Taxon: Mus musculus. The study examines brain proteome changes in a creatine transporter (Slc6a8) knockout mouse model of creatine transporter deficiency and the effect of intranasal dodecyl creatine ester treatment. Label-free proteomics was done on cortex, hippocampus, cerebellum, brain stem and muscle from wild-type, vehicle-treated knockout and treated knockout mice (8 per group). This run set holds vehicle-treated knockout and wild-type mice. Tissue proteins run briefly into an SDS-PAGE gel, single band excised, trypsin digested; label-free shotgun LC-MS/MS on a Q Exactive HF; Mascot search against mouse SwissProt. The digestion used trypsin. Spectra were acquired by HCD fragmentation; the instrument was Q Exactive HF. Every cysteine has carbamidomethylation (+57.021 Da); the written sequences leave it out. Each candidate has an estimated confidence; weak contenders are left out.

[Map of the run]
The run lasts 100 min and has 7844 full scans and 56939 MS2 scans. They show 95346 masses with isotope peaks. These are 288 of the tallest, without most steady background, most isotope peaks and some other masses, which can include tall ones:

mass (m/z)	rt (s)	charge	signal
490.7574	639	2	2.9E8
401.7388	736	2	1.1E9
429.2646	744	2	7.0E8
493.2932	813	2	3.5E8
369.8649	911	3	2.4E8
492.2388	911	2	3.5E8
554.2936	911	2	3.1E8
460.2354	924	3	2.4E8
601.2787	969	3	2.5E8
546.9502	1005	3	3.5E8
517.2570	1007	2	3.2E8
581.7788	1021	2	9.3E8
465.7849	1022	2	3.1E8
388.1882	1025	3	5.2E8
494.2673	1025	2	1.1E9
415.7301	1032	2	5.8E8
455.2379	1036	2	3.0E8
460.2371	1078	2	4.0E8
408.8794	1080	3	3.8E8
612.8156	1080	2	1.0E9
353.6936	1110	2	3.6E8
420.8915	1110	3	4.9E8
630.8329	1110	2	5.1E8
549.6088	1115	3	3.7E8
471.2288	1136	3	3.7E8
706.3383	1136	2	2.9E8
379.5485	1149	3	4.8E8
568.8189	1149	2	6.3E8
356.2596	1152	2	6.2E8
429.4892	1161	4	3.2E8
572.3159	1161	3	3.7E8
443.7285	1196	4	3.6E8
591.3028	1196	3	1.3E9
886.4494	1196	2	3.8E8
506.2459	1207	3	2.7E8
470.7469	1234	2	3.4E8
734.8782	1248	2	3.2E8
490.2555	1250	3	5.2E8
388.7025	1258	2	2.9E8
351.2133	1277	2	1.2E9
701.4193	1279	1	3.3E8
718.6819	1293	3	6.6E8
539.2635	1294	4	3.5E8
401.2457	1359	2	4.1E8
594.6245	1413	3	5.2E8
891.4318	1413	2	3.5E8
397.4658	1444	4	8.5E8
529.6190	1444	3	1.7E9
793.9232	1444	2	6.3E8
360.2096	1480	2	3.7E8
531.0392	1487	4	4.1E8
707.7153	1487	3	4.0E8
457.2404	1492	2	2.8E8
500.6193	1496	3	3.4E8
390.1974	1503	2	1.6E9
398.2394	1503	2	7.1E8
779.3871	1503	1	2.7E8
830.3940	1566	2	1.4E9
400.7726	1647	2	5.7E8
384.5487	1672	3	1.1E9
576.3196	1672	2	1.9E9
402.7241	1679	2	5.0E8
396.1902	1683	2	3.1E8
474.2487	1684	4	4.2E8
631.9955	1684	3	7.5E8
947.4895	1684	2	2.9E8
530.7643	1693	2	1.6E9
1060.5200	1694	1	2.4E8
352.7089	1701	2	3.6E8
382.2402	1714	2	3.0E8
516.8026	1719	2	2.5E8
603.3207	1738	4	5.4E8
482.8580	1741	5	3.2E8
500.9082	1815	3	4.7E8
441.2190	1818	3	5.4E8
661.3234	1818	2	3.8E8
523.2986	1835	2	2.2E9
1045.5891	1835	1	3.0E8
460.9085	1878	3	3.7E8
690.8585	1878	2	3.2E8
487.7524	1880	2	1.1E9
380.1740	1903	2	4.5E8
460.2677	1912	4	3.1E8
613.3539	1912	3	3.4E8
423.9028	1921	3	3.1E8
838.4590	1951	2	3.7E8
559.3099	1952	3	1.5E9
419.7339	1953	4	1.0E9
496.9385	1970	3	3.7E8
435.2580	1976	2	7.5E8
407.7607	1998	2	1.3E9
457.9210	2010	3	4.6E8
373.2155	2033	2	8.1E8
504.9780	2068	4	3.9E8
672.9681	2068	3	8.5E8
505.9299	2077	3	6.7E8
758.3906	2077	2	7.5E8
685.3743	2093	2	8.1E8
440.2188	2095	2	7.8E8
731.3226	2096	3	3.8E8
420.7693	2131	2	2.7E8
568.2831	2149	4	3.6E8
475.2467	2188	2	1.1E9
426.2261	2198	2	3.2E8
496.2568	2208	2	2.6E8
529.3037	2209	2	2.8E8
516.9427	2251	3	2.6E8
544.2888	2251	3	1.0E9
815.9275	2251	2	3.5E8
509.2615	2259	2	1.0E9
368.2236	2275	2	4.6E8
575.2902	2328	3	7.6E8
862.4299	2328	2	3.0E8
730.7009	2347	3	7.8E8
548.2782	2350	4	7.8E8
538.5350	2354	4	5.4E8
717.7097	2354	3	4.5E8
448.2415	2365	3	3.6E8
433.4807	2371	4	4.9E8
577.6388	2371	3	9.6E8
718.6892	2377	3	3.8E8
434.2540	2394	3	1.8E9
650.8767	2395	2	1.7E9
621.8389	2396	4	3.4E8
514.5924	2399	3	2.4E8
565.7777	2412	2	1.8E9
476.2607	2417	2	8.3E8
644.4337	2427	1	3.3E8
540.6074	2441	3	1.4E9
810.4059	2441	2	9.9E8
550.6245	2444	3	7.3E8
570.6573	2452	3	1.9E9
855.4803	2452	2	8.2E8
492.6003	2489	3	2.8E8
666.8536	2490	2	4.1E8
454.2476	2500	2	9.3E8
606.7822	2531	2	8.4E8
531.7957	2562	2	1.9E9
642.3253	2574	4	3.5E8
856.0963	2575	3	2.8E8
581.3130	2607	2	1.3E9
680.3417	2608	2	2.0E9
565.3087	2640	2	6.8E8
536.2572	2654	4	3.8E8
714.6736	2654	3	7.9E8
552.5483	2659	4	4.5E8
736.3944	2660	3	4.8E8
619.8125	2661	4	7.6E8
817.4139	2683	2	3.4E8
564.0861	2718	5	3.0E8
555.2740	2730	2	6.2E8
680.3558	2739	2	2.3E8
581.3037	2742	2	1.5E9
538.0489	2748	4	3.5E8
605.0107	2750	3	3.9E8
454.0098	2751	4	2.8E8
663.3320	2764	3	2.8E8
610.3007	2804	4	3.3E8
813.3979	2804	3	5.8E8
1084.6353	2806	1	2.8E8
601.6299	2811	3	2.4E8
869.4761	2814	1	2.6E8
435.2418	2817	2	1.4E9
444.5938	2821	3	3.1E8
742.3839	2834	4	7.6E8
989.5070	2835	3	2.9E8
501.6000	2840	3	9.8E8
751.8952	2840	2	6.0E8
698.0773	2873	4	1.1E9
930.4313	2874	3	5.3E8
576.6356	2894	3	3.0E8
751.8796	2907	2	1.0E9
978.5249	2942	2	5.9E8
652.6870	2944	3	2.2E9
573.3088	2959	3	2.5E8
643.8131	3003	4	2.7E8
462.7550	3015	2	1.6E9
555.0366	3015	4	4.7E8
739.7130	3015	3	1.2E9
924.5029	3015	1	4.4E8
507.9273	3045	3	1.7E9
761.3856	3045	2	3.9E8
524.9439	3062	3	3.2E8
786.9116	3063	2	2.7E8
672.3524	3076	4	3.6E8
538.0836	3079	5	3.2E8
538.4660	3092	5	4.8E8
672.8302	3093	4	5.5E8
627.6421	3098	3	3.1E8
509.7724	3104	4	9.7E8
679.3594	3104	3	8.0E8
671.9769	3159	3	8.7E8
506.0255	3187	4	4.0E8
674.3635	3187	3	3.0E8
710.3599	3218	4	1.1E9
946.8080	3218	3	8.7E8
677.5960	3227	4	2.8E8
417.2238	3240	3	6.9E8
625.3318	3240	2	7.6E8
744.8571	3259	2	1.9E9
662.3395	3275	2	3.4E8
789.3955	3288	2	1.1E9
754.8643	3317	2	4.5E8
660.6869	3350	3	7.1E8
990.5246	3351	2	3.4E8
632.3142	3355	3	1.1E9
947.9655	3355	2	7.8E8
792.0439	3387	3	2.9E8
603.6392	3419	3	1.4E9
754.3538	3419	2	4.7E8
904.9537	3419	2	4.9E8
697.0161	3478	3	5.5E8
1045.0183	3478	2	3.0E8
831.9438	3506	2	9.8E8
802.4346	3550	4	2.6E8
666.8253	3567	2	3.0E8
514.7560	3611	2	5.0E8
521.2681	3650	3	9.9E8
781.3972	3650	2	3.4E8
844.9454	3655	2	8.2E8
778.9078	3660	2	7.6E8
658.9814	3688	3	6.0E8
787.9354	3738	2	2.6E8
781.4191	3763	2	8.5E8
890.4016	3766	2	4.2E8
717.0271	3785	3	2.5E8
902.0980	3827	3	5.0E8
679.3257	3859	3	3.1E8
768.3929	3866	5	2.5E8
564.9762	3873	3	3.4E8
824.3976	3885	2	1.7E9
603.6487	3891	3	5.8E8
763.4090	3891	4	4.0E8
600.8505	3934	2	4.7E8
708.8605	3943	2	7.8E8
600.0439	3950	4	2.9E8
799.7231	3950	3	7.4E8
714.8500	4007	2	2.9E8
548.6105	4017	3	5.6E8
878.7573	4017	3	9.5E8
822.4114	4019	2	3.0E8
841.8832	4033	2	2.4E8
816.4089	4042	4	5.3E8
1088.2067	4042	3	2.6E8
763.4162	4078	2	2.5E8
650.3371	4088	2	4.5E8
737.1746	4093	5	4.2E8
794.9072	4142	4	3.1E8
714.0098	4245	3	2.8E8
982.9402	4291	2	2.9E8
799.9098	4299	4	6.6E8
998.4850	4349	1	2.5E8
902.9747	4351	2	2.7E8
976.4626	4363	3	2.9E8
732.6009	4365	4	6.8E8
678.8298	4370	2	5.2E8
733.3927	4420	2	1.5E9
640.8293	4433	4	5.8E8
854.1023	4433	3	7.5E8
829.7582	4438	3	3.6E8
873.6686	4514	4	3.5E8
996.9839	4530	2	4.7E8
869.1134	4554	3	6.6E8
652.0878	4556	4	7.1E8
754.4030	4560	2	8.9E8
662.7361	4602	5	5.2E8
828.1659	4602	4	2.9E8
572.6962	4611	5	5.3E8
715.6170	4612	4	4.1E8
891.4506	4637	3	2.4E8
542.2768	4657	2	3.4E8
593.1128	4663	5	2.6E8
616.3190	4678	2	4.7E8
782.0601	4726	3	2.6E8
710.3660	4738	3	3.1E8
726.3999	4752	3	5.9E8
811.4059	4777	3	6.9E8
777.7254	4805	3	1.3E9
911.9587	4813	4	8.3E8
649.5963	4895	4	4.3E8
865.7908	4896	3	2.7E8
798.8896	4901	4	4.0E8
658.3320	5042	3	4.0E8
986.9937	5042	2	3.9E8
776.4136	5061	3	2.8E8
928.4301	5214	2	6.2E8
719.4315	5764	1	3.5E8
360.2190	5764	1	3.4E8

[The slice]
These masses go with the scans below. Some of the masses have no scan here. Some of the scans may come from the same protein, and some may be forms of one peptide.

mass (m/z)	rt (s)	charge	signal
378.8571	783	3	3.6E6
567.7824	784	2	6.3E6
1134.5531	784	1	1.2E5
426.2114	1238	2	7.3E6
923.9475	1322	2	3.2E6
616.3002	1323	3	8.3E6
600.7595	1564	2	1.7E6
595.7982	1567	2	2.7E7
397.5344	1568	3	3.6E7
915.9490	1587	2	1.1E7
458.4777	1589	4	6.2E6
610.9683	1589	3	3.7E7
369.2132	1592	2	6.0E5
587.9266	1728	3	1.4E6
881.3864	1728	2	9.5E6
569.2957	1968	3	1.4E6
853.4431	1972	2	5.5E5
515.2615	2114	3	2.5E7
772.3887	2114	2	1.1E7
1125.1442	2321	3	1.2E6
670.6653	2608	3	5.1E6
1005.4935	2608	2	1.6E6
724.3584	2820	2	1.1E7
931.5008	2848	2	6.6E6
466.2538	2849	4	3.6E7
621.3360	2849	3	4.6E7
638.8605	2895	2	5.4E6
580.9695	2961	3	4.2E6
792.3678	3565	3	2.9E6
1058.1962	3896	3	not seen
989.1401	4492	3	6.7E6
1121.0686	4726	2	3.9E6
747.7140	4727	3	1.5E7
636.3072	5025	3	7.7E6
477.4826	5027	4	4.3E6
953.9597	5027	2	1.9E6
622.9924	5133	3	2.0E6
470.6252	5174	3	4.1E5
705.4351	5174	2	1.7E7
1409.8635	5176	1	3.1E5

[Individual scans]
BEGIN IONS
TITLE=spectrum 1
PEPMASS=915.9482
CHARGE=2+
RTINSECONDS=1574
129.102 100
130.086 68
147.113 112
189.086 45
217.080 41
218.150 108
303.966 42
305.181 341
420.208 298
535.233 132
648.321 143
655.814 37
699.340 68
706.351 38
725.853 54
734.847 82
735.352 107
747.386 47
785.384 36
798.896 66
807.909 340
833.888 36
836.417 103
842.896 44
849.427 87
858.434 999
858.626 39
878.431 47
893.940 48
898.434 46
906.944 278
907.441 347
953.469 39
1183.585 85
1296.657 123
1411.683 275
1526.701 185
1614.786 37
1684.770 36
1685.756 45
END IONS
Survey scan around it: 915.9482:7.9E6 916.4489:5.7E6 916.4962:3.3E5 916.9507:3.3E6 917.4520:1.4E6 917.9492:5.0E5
Explained peaks:
147.113 y1 +K
218.150 y2 +A
305.181 y3 +S
420.208 y4 +D
535.233 y5 +D
648.321 y6 +L
747.386 y7 +V
878.431 y8 +M
1614.786 y14
807.909 y14^2+
858.434 y15^2+ +T
217.080 b2 +DT
953.469 b8
1183.585 b10 +MV
1296.657 b11 +L
1411.683 b12 +D
706.351 b12^2+
1526.701 b13 +D
1684.770 b15 +SA
842.896 b15^2+
129.102 y1-18
130.086 y1-17
798.896 y14-18^2+
849.427 y15-18^2+
833.888 b15-18^2+
189.086 a2
906.944 precursor-18^2+
907.441 precursor-17^2+
Sequences that fit:
1) DTPPKREEMVLDDSAK, secure
Protein: Sarcoplasmic/endoplasmic reticulum calcium ATPase 1 (Atp2a1, Q8R429)

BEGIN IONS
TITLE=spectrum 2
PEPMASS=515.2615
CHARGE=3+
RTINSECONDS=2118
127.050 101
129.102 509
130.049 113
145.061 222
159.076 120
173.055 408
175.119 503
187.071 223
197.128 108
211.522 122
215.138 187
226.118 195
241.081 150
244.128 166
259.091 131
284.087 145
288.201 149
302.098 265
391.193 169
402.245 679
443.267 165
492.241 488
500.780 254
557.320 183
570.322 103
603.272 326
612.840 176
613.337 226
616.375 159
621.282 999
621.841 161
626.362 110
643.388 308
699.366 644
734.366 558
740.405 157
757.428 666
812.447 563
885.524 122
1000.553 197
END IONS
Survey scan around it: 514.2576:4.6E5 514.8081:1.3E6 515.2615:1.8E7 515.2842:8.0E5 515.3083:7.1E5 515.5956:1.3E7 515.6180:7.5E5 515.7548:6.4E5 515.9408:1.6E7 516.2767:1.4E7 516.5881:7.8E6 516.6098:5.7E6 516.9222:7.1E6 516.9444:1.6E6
Explained peaks:
175.119 y1 +R
288.201 y2 +I
402.245 y3 +N
643.388 y5 +QI
757.428 y6 +N
885.524 y7 +K
443.267 y7^2+
1000.553 y8 +D
500.780 y8^2+
557.320 y9^2+ +I
621.841 y10^2+ +E
173.055 b2 +DG
302.098 b3 +E
626.362 y5-17
740.405 y6-17
612.840 y10-18^2+
284.087 b3-18
145.061 a2
159.076 internal GE-28
187.071 internal GE
241.081 internal EE-18
244.128 internal DK
259.091 internal EE
613.337 y10-18^2+ 13C
Sequences that fit:
1) DGEEIDKNQINIR, secure
Protein: Myosin-binding protein C, slow-type (Mybpc1, A0A571BEN1)

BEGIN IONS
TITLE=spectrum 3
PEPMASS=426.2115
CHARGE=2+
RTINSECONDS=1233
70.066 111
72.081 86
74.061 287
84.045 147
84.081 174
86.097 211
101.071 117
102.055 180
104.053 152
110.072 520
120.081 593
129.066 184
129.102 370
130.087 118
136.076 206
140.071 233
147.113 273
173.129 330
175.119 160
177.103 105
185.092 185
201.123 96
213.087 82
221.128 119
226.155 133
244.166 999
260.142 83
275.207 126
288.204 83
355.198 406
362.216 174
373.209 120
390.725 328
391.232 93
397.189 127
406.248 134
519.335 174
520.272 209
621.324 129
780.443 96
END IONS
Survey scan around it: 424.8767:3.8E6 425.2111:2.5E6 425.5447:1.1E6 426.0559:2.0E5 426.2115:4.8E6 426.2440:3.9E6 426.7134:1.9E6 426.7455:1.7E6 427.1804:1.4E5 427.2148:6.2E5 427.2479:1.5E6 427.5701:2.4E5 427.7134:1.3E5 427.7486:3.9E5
Explained peaks:
147.113 y1 +K
244.166 y2 +P
373.209 y3 +E
520.272 y4 +F
621.324 y5 +T
129.102 y1-18
130.087 y1-17
226.155 y2-18
355.198 y3-18
213.087 b2-18
102.055 a1
70.066 Imm-P
74.061 Imm-T
84.045 Imm-E-18
84.081 Imm-K-17
120.081 Imm-F
Sequences that fit:
1) ETTFEPK, secure
Protein: Myosin-binding protein C, slow-type (Mybpc1, A0A571BEN1)

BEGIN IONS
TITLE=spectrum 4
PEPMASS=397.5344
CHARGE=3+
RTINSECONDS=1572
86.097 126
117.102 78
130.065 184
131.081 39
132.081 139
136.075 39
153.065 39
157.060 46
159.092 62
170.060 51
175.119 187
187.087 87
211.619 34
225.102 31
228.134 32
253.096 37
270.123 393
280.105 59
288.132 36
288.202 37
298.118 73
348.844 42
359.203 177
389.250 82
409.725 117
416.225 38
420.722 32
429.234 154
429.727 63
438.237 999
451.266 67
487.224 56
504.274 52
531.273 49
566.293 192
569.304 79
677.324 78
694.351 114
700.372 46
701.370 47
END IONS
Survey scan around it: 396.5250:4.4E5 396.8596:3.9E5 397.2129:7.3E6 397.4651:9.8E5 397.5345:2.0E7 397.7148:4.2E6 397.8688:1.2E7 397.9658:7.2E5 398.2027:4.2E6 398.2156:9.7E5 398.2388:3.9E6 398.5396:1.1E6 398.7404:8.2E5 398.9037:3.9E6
Explained peaks:
175.119 y1 +R
288.202 y2 +L
389.250 y3 +T
504.274 y4 +D
359.203 y6^2+ +GR
409.725 y7^2+ +T
438.237 y8^2+ +G
531.273 y9^2+ +W
700.372 y6-17
429.234 y8-18^2+
429.727 y8-17^2+
298.118 b2-18
288.132 a2
86.097 Imm-L/I
159.092 Imm-W
Sequences that fit:
1) EWGTGRDTLR, secure
Protein: Sarcoplasmic/endoplasmic reticulum calcium ATPase 1 (Atp2a1, Q8R429)

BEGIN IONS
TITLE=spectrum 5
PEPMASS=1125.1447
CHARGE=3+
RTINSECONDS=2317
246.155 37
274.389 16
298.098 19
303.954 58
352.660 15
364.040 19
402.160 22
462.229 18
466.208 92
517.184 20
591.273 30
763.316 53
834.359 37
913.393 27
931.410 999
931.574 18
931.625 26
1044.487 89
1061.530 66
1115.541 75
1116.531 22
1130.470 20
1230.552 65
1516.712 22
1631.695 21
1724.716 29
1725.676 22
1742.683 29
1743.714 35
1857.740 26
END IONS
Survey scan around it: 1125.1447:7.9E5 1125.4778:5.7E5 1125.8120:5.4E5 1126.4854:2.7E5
Explained peaks:
246.155 y2 +AR
462.229 y4 +SE
591.273 y5 +E
763.316 y7 +GD
834.359 y8 +A
931.410 y9 +P
466.208 y9^2+
1044.487 y10 +I
1115.541 y11 +A
1230.552 y12 +D
1516.712 y15 +GTQ
1631.695 y16 +D
1742.683 b17
1857.740 b18 +D
913.393 y9-18
1724.716 b17-18
1725.676 b17-17
402.160 internal EGNT
Sequences that fit:
1) EAEGEGNTGSDHQSTELDGTQDAIPAGDESEAR, probable
Protein: Isoform 2 of Sarcalumenin (Srl, Q7TQ48-1)

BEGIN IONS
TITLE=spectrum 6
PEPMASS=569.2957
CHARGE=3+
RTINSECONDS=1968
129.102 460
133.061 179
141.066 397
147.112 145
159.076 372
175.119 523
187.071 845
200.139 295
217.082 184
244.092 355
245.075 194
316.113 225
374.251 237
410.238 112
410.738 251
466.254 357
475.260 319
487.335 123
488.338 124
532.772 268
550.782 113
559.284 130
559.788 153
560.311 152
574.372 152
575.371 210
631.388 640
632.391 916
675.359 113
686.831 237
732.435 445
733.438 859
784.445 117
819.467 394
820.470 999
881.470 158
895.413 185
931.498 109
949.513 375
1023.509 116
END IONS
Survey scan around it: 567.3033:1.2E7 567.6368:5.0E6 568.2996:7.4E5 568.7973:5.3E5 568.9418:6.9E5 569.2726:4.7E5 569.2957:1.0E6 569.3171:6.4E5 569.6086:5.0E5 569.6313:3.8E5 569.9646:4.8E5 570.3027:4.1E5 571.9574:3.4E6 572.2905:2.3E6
Explained peaks:
147.112 y1 +K
895.413 y9
1023.509 y10 +K
675.359 y13^2+ +VVQ
244.092 b2 +DQ
129.102 y1-18
Sequences that fit:
1) DQIVVQKGDEAGGYVK, probable
Protein: SH3 and cysteine-rich domain-containing protein 3 (Stac3, Q8BZ71)

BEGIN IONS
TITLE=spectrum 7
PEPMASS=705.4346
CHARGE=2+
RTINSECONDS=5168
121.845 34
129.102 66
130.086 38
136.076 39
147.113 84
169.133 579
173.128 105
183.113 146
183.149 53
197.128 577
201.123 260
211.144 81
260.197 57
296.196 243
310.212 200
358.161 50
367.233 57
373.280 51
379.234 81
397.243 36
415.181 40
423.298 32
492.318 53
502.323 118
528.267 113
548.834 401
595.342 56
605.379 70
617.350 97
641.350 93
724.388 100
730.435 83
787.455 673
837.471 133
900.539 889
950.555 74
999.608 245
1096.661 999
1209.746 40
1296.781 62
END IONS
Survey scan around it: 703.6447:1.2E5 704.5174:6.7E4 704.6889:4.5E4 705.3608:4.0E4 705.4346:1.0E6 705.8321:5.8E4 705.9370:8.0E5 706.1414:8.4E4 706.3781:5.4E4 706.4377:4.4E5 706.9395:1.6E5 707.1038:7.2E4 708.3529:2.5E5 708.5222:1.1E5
Explained peaks:
147.113 y1 +K
260.197 y2 +L
373.280 y3 +L
502.323 y4 +E
617.350 y5 +D
730.435 y6 +L
787.455 y7 +G
900.539 y8 +I
999.608 y9 +V
1096.661 y10 +P
548.834 y10^2+
1209.746 y11 +L
605.379 y11^2+
1296.781 y12 +S
201.123 b2 +IS
129.102 y1-18
130.086 y1-17
183.113 b2-18
296.196 b3-18
492.318 b5-18
173.128 a2
169.133 internal PV-28
183.149 internal LP-28
197.128 internal PV
211.144 internal LP
310.212 internal LPV
358.161 internal LDE
367.233 internal PVIG
397.243 internal SLPV
415.181 internal GLDE
423.298 internal LPVI
595.342 internal PVIGLD
Sequences that fit:
1) ISLPVIGLDELLK, secure
Protein: Sarcoplasmic/endoplasmic reticulum calcium ATPase 1 (Atp2a1, Q8R429)

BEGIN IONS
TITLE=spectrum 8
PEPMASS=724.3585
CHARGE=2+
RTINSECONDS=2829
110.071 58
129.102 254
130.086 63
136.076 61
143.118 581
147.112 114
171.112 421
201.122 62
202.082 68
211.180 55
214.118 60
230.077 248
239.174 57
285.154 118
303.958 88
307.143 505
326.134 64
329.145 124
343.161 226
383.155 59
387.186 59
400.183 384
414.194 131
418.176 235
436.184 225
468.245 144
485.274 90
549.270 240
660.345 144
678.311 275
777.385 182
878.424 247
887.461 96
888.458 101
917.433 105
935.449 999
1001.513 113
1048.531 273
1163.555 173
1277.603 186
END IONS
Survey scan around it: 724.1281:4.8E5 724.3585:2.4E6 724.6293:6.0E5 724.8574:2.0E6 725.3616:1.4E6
Explained peaks:
147.112 y1 +K
307.143 y2 +C
436.184 y3 +E
549.270 y4 +I
678.311 y5 +E
777.385 y6 +V
878.424 y7 +T
935.449 y8 +G
1048.531 y9 +L
1163.555 y10 +D
1277.603 y11 +N
171.112 b2 +AV
285.154 b3 +N
400.183 b4 +D
129.102 y1-18
130.086 y1-17
418.176 y3-18
917.433 y8-18
383.155 b4-17
143.118 a2
201.122 internal TV
202.082 internal ND-28
214.118 internal VN
230.077 internal ND
329.145 internal VND
343.161 internal NDL
387.186 internal DLGT
Sequences that fit:
1) AVNDLGTVEIECK, secure
Protein: Myosin-binding protein C, slow-type (Mybpc1, A0A571BEN1)

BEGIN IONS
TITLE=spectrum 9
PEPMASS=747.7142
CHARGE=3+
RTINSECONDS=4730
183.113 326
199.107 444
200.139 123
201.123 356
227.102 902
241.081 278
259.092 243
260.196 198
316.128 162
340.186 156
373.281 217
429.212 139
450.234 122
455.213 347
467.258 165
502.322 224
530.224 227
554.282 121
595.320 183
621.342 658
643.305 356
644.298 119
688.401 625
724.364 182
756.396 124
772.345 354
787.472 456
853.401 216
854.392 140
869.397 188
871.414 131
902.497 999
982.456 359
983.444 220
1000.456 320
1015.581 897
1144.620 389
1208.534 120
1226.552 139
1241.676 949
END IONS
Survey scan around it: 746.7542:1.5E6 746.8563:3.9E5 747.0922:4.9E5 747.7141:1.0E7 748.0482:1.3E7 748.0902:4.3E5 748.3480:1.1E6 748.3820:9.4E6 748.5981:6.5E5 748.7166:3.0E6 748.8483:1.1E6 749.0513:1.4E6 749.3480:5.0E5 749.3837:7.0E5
Explained peaks:
260.196 y2 +LK
373.281 y3 +L
502.322 y4 +E
688.401 y5 +W
787.472 y6 +V
902.497 y7 +D
1015.581 y8 +I
1144.620 y9 +E
1241.676 y10 +P
621.342 y10^2+
871.414 b7
1000.456 b8 +E
1226.552 b10 +PE
340.186 b3-17
467.258 b4-18
595.320 b5-18
724.364 b6-18
853.401 b7-18
854.392 b7-17
982.456 b8-18
1208.534 b10-18
201.123 a2
199.107 internal EP-28
227.102 internal EP
241.081 internal EE-18
259.092 internal EE
316.128 internal WE
429.212 internal WEL
455.213 internal PEID
530.224 internal DVWE
554.282 internal PEIDV
Sequences that fit:
1) EVKQQEEEPEIDVWELLK, secure
Protein: Myosin-binding protein C, slow-type (Mybpc1, A0A571BEN1)

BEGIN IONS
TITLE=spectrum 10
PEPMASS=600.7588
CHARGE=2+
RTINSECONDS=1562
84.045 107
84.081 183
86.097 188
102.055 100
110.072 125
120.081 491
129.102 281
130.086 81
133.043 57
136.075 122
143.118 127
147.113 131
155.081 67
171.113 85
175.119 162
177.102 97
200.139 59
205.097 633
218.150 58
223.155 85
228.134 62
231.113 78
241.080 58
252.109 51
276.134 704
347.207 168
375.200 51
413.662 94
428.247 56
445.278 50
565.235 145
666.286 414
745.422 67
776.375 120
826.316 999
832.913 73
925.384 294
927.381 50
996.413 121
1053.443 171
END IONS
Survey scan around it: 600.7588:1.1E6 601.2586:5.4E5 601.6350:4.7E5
Explained peaks:
175.119 y1 +R
565.235 y4 +CTE
666.286 y5 +T
826.316 y6 +C
413.662 y6^2+
925.384 y7 +V
996.413 y8 +A
1053.443 y9 +G
205.097 b2 +FG
276.134 b3 +A
375.200 b4 +V
177.102 a2
347.207 a4
143.118 internal AV-28
171.113 internal AV
228.134 internal GAV
84.045 Imm-E-18
102.055 Imm-E
120.081 Imm-F
133.043 Imm-C(cam)
Sequences that fit:
1) FGAVCTCTER, secure
Protein: Myosin light chain kinase 2, skeletal/cardiac muscle (Mylk2, Q8VCR8)

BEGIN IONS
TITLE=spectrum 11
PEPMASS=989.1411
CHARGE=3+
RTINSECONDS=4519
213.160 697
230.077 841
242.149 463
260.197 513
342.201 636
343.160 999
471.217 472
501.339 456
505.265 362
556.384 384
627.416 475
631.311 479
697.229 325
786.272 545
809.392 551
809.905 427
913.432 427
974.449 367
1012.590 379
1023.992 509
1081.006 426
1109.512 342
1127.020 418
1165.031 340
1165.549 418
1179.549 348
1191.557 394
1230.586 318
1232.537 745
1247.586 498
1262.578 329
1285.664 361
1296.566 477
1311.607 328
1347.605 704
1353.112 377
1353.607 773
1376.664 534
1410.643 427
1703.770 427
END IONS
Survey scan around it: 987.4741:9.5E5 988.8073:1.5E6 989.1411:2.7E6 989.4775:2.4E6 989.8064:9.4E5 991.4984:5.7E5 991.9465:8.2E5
Explained peaks:
556.384 y5
627.416 y6 +A
1012.590 y10
1285.664 y13 +TGD
213.160 b2 +IV
342.201 b3 +E
505.265 b4 +Y
1165.549 y22-18^2+
Sequences that fit:
1) IVEYLQSYDEITAMTGDGVNDAPALKK, carrying an aluminium ion in place of three protons (+23.958 Da) at an undetermined site, uncertain
Protein: Sarcoplasmic/endoplasmic reticulum calcium ATPase 1 (Atp2a1, Q8R429), if the peptide is right

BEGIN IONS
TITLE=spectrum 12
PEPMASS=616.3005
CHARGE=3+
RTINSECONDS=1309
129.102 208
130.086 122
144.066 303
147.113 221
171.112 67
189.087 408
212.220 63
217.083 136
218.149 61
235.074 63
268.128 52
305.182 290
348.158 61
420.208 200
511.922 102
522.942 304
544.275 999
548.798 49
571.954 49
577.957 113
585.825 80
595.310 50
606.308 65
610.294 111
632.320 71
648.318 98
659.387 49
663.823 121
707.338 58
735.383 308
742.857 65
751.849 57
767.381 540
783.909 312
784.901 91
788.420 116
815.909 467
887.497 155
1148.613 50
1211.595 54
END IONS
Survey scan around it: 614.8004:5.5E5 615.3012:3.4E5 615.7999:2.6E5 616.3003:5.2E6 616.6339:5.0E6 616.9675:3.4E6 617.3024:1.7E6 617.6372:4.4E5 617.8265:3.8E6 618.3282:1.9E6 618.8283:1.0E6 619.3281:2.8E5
Against scan 1, the neutral mass is about 16.00 Da heavier. Shared peaks include scan 1's b2, y1, y2, y3, y4 and y6. Shifted by that mass, divided by the ion's charge: scan 1's y14^2+ to 815.909.
Explained peaks:
147.113 y1 +K
218.149 y2 +A
305.182 y3 +S
420.208 y4 +D
648.318 y6 +LD
767.381 y13^2+
511.922 y13^3+
815.909 y14^2+ +P
544.275 y14^3+
577.957 y15^3+ +T
217.083 b2 +DT
129.102 y1-18
130.086 y1-17
735.383 y13-64^2+
783.909 y14-64^2+
189.087 a2
610.294 precursor-18^3+
Sequences that fit:
1) DTPPKREEM(+15.99)VLDDSAK, probable
Protein: Sarcoplasmic/endoplasmic reticulum calcium ATPase 1 (Atp2a1, Q8R429)

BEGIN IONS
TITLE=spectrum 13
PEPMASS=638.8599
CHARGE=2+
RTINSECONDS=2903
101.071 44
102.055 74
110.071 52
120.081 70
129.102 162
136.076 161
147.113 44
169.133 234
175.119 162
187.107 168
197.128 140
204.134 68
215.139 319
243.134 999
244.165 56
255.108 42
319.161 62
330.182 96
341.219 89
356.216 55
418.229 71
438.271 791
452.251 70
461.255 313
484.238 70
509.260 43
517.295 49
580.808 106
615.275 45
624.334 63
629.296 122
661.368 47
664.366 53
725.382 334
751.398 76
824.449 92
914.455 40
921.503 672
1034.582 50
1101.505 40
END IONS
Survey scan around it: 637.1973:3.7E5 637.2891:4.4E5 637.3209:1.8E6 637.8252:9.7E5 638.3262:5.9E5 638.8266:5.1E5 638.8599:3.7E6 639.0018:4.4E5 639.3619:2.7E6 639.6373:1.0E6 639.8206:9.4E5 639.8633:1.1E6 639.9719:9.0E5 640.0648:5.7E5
Explained peaks:
147.113 y1 +K
244.165 y2 +P
341.219 y3 +P
438.271 y4 +P
624.334 y6 +GE
725.382 y7 +T
824.449 y8 +V
921.503 y9 +P
461.255 y9^2+
1034.582 y10 +I
243.134 b2 +LE
356.216 b3 +I
129.102 y1-18
452.251 y9-18^2+
215.139 a2
169.133 internal PV-28
197.128 internal PV
484.238 internal PVTGE
102.055 Imm-E
Sequences that fit:
1) LEIPVTGEPPPK, secure
Protein: Myosin-binding protein C, slow-type (Mybpc1, A0A571BEN1)
Likely interfering peptide: DVTKEDQGEYSFVVDGK, 3+, precursor 639.30. Ions: y2 204.134, y3 319.161, y4 418.229, y5 517.295, y6 664.366, y7 751.398, y8 914.455

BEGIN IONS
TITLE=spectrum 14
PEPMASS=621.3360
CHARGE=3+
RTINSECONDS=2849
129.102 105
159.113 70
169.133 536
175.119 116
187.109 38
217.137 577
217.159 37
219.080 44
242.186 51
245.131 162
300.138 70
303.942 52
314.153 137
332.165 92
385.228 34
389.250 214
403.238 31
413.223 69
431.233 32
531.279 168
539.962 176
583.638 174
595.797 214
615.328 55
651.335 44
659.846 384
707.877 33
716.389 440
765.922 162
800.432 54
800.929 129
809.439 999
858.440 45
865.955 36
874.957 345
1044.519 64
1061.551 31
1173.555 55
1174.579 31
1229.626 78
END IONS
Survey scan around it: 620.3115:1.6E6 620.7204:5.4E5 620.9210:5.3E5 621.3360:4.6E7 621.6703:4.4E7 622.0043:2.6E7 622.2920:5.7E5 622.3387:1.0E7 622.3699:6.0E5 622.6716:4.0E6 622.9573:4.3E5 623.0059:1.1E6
Relative to scan 4, the neutral mass is about 671.40 Da heavier. The peaks in common include that scan's y1, y3 and y9^2+.
Explained peaks:
175.119 y1 +R
389.250 y3 +TL
1061.551 y9
531.279 y9^2+
595.797 y10^2+ +E
659.846 y11^2+ +K
716.389 y12^2+ +I
765.922 y13^2+ +V
809.439 y14^2+ +S
539.962 y14^3+
874.957 y15^2+ +M
583.638 y15^3+
245.131 b2 +IM
332.165 b3 +S
431.233 b4 +V
800.432 y7-18
858.440 y8-17
1044.519 y9-17
1173.555 y10-17
651.335 y11-17^2+
707.877 y12-17^2+
800.929 y14-17^2+
865.955 y15-18^2+
314.153 b3-18
413.223 b4-18
217.137 a2
403.238 a4
615.328 precursor-18^3+
159.113 internal SV-28
187.109 internal SV
219.080 internal MS
242.186 internal IK
Sequences that fit:
1) IMSVIKEWGTGRDTLR, secure
Protein: Sarcoplasmic/endoplasmic reticulum calcium ATPase 1 (Atp2a1, Q8R429)

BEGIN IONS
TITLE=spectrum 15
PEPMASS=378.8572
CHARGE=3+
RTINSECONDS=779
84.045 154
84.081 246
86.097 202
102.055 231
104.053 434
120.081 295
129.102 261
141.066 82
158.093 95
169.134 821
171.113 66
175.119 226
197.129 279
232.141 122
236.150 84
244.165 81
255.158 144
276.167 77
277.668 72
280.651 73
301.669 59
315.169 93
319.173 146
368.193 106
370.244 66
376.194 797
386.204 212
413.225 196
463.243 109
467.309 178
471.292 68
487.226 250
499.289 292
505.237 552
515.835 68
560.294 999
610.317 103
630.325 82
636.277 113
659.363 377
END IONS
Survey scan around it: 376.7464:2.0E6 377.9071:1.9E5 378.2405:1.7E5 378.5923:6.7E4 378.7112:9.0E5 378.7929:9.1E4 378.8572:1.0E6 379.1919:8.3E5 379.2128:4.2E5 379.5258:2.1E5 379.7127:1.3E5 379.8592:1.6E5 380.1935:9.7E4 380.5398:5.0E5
Explained peaks:
175.119 y1 +R
232.141 y2 +G
319.173 y3 +S
376.194 y4 +G
505.237 y5 +E
636.277 y6 +M
315.169 b3 +ADK
386.204 b4 +A
499.289 b5 +I
630.325 b6 +M
158.093 y1-17
487.226 y5-18
368.193 b4-18
471.292 a5
84.045 Imm-E-18
84.081 Imm-K-17
86.097 Imm-L/I
102.055 Imm-E
104.053 Imm-M
Sequences that fit:
1) ADKAIMEGSGR, secure
Protein: Myosin-binding protein C, slow-type (Mybpc1, A0A571BEN1)

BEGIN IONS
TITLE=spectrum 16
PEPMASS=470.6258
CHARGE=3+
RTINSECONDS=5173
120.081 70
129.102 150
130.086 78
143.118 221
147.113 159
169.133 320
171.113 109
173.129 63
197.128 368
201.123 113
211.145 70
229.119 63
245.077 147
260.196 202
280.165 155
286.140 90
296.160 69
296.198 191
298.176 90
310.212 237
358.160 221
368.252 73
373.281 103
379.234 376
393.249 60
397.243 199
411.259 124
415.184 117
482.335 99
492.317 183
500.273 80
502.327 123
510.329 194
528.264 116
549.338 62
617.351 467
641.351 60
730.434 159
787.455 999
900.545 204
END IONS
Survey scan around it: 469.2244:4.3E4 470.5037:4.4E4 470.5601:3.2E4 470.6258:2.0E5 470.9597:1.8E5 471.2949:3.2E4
The same neutral mass as scan 7, at another charge and at about the same time. Shared peaks include scan 7's y1, y2, y3, y4, y5, y6, y7 and y8.
Explained peaks:
147.113 y1 +K
260.196 y2 +L
373.281 y3 +L
502.327 y4 +E
617.351 y5 +D
730.434 y6 +L
787.455 y7 +G
900.545 y8 +I
201.123 b2 +IS
411.259 b4 +LP
510.329 b5 +V
129.102 y1-18
130.086 y1-17
296.198 b3-18
393.249 b4-18
492.317 b5-18
173.129 a2
482.335 a5
143.118 internal IG-28
169.133 internal PV-28
171.113 internal IG
197.128 internal PV
211.145 internal LP
229.119 internal LD
245.077 internal DE
280.165 internal SLP-18
286.140 internal GLD
298.176 internal SLP
310.212 internal LPV
358.160 internal LDE
397.243 internal SLPV
415.184 internal GLDE
Sequences that fit:
1) ISLPVIGLDELLK, probable
Protein: Sarcoplasmic/endoplasmic reticulum calcium ATPase 1 (Atp2a1, Q8R429)

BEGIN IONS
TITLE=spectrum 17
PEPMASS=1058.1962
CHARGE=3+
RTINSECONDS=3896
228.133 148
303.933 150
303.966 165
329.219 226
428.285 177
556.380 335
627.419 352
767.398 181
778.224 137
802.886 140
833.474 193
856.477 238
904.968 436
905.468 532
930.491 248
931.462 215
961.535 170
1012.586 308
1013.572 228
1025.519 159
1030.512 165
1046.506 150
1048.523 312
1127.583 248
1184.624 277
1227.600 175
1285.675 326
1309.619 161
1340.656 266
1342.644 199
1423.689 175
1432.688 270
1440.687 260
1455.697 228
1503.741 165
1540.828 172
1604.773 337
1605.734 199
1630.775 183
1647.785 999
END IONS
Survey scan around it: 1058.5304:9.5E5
Explained peaks:
556.380 y5
627.419 y6 +A
856.477 y8 +ND
1012.586 y10 +GV
1127.583 y11 +D
1184.624 y12 +G
1285.675 y13 +T
1432.688 y14 +M(+15.99)
1503.741 y15 +A
1604.773 y16 +T
802.886 y16^2+
329.219 b3 +SKI
428.285 b4 +V
833.474 b7 +EYL
961.535 b8 +Q
1455.697 b12
1309.619 b11-17
1440.687 b27-18^2+
Sequences that fit:
1) SKIVEYLQSYDEITAM(+15.99)TGDGVNDAPALKK, secure
Protein: Sarcoplasmic/endoplasmic reticulum calcium ATPase 1 (Atp2a1, Q8R429)

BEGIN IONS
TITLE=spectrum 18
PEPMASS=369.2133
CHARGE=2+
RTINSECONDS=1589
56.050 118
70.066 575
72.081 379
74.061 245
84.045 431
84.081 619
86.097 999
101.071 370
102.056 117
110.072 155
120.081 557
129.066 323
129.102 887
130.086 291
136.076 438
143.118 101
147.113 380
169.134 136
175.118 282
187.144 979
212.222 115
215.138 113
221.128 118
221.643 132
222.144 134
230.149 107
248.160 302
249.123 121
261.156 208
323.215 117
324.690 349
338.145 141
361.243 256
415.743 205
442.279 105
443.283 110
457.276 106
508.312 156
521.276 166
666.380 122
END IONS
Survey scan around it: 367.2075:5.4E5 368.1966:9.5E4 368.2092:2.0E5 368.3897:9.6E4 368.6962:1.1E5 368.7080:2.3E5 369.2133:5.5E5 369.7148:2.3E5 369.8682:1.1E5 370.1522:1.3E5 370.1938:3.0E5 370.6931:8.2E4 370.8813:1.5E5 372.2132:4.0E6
Explained peaks:
147.113 y1 +K
248.160 y2 +T
361.243 y3 +L
508.312 y4 +F
666.380 y6 +GT
129.066 b2 +AG
129.102 y1-18
130.086 y1-17
230.149 y2-18
324.690 y6-18^2+
101.071 a2
74.061 Imm-T
84.081 Imm-K-17
86.097 Imm-L/I
120.081 Imm-F
Sequences that fit:
1) AGTFLTK, secure
Protein: Laminin subunit alpha-2 (Lama2, Q60675)

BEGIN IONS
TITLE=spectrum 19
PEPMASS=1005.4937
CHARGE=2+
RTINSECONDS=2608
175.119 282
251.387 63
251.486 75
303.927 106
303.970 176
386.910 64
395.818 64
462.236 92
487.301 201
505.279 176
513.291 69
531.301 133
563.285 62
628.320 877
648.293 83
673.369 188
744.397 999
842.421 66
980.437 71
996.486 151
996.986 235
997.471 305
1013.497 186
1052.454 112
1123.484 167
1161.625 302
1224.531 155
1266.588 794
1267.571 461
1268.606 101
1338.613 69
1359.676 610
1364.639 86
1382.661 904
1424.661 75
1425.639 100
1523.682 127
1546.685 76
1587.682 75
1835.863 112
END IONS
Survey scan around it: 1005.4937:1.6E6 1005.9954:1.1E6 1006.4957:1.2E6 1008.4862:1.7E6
Explained peaks:
175.119 y1 +R
487.301 y4 +QAI
673.369 y6 +GE
744.397 y7 +A
1013.497 y10 +PGD
1382.661 y14
513.291 b4
628.320 b5 +D
997.471 b9
1266.588 b12 +PGD
1523.682 b15 +AGE
1835.863 b18 +QAI
1364.639 y14-18
996.486 precursor-18^2+
996.986 precursor-17^2+
Sequences that fit:
1) GWLRDPNASPGDAGEQAIR, probable
Protein: Vinculin (Vcl, Q64727)

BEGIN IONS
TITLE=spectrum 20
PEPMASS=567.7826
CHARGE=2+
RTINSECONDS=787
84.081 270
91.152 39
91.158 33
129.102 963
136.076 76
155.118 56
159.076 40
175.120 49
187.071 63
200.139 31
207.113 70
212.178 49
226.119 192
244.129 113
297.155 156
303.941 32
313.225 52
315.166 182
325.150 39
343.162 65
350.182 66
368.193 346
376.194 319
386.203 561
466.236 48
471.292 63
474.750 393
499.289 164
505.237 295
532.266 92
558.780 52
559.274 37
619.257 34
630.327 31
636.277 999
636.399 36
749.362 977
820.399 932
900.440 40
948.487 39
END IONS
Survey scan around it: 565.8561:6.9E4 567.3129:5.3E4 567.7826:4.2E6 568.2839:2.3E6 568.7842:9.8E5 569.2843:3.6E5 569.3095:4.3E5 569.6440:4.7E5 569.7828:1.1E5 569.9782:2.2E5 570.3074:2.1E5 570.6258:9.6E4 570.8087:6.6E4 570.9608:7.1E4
The same neutral mass as scan 15, in a different charge state and at about the same time. The peaks in common include that scan's b3, b4, b5, b6, y1, y4, y5 and y6.
Explained peaks:
175.120 y1 +R
376.194 y4 +GSG
505.237 y5 +E
636.277 y6 +M
749.362 y7 +I
820.399 y8 +A
948.487 y9 +K
474.750 y9^2+
532.266 y10^2+ +D
187.071 b2 +AD
315.166 b3 +K
386.203 b4 +A
499.289 b5 +I
630.327 b6 +M
619.257 y6-17
466.236 y9-17^2+
297.155 b3-18
368.193 b4-18
159.076 a2
471.292 a5
558.780 precursor-18^2+
559.274 precursor-17^2+
200.139 internal KA
244.129 internal DK
313.225 internal KAI
84.081 Imm-K-17
Sequences that fit:
1) ADKAIMEGSGR, secure
Protein: Myosin-binding protein C, slow-type (Mybpc1, A0A571BEN1)

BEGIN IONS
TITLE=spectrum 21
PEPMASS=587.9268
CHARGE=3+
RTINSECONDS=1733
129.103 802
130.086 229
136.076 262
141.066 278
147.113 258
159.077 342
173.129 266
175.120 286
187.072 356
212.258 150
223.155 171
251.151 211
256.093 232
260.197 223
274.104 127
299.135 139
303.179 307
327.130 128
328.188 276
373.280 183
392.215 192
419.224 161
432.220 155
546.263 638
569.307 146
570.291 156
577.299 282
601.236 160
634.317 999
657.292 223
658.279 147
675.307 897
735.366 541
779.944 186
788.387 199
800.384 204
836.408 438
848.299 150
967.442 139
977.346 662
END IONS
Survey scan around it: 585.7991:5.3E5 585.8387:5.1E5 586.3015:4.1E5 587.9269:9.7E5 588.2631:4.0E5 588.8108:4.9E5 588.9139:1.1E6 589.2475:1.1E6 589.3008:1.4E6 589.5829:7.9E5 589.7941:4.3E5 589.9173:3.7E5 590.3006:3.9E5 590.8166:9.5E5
Explained peaks:
147.113 y1 +K
392.215 y4 +SSA
577.299 y6 +GQ
634.317 y7 +G
735.366 y8 +T
836.408 y9 +T
187.072 b2 +AD
274.104 b3 +S
129.103 y1-18
130.086 y1-17
256.093 b3-18
327.130 b4-18
159.077 a2
136.076 Imm-Y
Sequences that fit:
1) ADSAEYSAMTTGGQSSAK, secure
Protein: Myosin-binding protein C, slow-type (Mybpc1, A0A571BEN1)

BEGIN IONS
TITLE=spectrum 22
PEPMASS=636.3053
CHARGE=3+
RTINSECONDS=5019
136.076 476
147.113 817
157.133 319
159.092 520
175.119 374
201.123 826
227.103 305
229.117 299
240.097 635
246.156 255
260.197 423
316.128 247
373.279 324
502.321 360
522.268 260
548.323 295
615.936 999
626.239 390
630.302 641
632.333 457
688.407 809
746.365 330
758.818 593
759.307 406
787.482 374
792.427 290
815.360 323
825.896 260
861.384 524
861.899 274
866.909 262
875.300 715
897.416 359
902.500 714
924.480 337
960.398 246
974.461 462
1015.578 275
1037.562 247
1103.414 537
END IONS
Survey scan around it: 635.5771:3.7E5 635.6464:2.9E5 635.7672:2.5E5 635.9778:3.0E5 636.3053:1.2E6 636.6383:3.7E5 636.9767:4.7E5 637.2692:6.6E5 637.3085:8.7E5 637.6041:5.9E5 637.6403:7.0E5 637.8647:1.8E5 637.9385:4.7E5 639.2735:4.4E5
Relative to scan 9, the neutral mass is about 334.23 Da lighter. Recurring here: that scan's y2, y3, y4, y5, y6, y7 and y8.
Explained peaks:
147.113 y1 +K
260.197 y2 +L
373.279 y3 +L
502.321 y4 +E
688.407 y5 +W
787.482 y6 +V
902.500 y7 +D
1015.578 y8 +I
632.333 y10^2+ +PE(+21.98)
825.896 y13^2+ +EEE
240.097 b2-17
626.239 b5-18
875.300 b7-17
1103.414 b9-17
630.302 precursor-18^3+
201.123 internal ID-28
227.103 internal EP
229.117 internal ID
316.128 internal WE
159.092 Imm-W
Sequences that fit:
1) QQEEEPEIDVWELLK plus a sodium ion in place of a proton (+21.982 Da), site not determined, probable
Protein: Myosin-binding protein C, slow-type (Mybpc1, A0A571BEN1)

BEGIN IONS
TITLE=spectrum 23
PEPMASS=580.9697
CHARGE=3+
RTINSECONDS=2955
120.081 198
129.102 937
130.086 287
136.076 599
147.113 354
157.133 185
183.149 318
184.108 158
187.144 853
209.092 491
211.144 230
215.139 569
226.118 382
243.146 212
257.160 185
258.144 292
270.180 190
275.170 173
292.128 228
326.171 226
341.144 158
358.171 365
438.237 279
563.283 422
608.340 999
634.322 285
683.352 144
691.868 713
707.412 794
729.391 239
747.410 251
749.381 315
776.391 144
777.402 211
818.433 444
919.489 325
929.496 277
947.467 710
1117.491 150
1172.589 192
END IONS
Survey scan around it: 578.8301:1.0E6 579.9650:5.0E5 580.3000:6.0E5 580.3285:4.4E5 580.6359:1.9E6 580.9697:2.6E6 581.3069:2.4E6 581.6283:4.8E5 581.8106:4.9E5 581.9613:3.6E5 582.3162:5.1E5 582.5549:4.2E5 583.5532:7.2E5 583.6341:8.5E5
Explained peaks: no ion series assigned
Sequences that fit: no confident match

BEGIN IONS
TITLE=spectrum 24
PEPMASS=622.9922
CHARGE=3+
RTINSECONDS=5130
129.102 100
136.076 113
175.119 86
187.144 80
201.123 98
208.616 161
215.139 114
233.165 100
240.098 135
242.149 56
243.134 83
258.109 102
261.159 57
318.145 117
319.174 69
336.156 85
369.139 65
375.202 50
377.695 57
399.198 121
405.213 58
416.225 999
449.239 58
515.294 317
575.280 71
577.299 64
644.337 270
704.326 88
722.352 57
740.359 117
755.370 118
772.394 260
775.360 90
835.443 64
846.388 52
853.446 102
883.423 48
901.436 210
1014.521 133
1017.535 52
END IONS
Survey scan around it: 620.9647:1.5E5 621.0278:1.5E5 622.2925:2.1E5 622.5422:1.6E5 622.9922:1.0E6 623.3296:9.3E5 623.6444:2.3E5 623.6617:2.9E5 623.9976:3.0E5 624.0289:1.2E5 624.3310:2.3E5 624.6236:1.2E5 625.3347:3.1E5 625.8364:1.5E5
Explained peaks:
175.119 y1 +R
319.174 y3 +GS
416.225 y4 +P
208.616 y4^2+
515.294 y5 +V
644.337 y6 +E
772.394 y7 +Q
901.436 y8 +E
1014.521 y9 +L
336.156 b3 +TSF
449.239 b4 +I
577.299 b5 +Q
740.359 b6 +Y
853.446 b7 +L
399.198 y4-17
755.370 y7-17
377.695 y7-18^2+
883.423 y8-18
318.145 b3-18
722.352 b6-18
835.443 b7-18
215.139 internal LE-28
233.165 internal FI-28
240.098 internal EQ-18
242.149 internal IQ
243.134 internal LE
258.109 internal EQ
261.159 internal FI
405.213 internal IQY
136.076 Imm-Y
Sequences that fit:
1) TSFIQYLLEQEVPGSR, secure
Protein: EH domain-containing protein 2 (Ehd2, Q8BH64)

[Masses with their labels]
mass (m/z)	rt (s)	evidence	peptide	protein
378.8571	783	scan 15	ADKAIMEGSGR	Mybpc1
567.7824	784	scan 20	ADKAIMEGSGR	Mybpc1
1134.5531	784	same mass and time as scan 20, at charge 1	ADKAIMEGSGR	Mybpc1
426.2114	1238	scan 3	ETTFEPK	Mybpc1
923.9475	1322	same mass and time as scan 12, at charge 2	DTPPKREEM(+15.99)VLDDSAK	Atp2a1
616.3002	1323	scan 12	DTPPKREEM(+15.99)VLDDSAK	Atp2a1
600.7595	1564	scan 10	FGAVCTCTER	Mylk2
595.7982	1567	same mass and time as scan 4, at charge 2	EWGTGRDTLR	Atp2a1
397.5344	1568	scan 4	EWGTGRDTLR	Atp2a1
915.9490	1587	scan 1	DTPPKREEMVLDDSAK	Atp2a1
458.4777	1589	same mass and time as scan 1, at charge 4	DTPPKREEMVLDDSAK	Atp2a1
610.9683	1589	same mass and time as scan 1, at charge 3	DTPPKREEMVLDDSAK	Atp2a1
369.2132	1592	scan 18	AGTFLTK	Lama2
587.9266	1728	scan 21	ADSAEYSAMTTGGQSSAK	Mybpc1
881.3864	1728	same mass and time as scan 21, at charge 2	ADSAEYSAMTTGGQSSAK	Mybpc1
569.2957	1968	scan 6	DQIVVQKGDEAGGYVK	Stac3
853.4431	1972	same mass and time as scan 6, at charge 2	DQIVVQKGDEAGGYVK	Stac3
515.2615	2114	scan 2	DGEEIDKNQINIR	Mybpc1
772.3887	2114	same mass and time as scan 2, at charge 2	DGEEIDKNQINIR	Mybpc1
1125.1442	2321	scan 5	EAEGEGNTGSDHQSTELDGTQDAIPAGDESEAR	Srl
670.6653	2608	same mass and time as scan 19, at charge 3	GWLRDPNASPGDAGEQAIR	Vcl
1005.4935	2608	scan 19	GWLRDPNASPGDAGEQAIR	Vcl
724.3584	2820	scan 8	AVNDLGTVEIECK	Mybpc1
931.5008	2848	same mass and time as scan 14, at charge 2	IMSVIKEWGTGRDTLR	Atp2a1
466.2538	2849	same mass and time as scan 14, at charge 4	IMSVIKEWGTGRDTLR	Atp2a1
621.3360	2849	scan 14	IMSVIKEWGTGRDTLR	Atp2a1
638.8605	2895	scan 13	LEIPVTGEPPPK	Mybpc1
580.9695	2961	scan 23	unassigned	-
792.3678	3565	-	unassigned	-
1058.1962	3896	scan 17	SKIVEYLQSYDEITAM(+15.99)TGDGVNDAPALKK	Atp2a1
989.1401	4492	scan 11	IVEYLQSYDEITAMTGDGVNDAPALKK + an aluminium ion in place of three protons (+23.958 Da) (site open) (only a guess)	Atp2a1, if the peptide is right
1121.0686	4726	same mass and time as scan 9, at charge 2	EVKQQEEEPEIDVWELLK	Mybpc1
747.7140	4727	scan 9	EVKQQEEEPEIDVWELLK	Mybpc1
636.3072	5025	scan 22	QQEEEPEIDVWELLK, carrying a sodium ion in place of a proton (+21.982 Da) at an undetermined site	Mybpc1
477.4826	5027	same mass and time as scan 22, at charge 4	QQEEEPEIDVWELLK plus a sodium ion in place of a proton (+21.982 Da), site not determined	Mybpc1
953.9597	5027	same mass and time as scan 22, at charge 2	QQEEEPEIDVWELLK plus a sodium ion in place of a proton (+21.982 Da), site not determined	Mybpc1
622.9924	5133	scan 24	TSFIQYLLEQEVPGSR	Ehd2
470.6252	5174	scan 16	ISLPVIGLDELLK	Atp2a1
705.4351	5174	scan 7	ISLPVIGLDELLK	Atp2a1
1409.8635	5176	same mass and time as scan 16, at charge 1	ISLPVIGLDELLK	Atp2a1

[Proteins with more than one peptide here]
- Scans 1, 4, 7, 12, 14, 16 and 17: 5 peptides of Sarcoplasmic/endoplasmic reticulum calcium ATPase 1 (Atp2a1, Q8R429). These scans cover residues 545-560, 568-583, 685-713 and 973-985 of its 994 residues. Scan 11 may belong here too.
- Scans 2, 3, 8, 9, 13, 15, 20, 21 and 22: 8 peptides of Myosin-binding protein C, slow-type (Mybpc1, A0A571BEN1). These scans cover residues 185-202, 395-412, 532-543, 549-559, 663-669, 845-857 and 1090-1102 of its 1139 residues.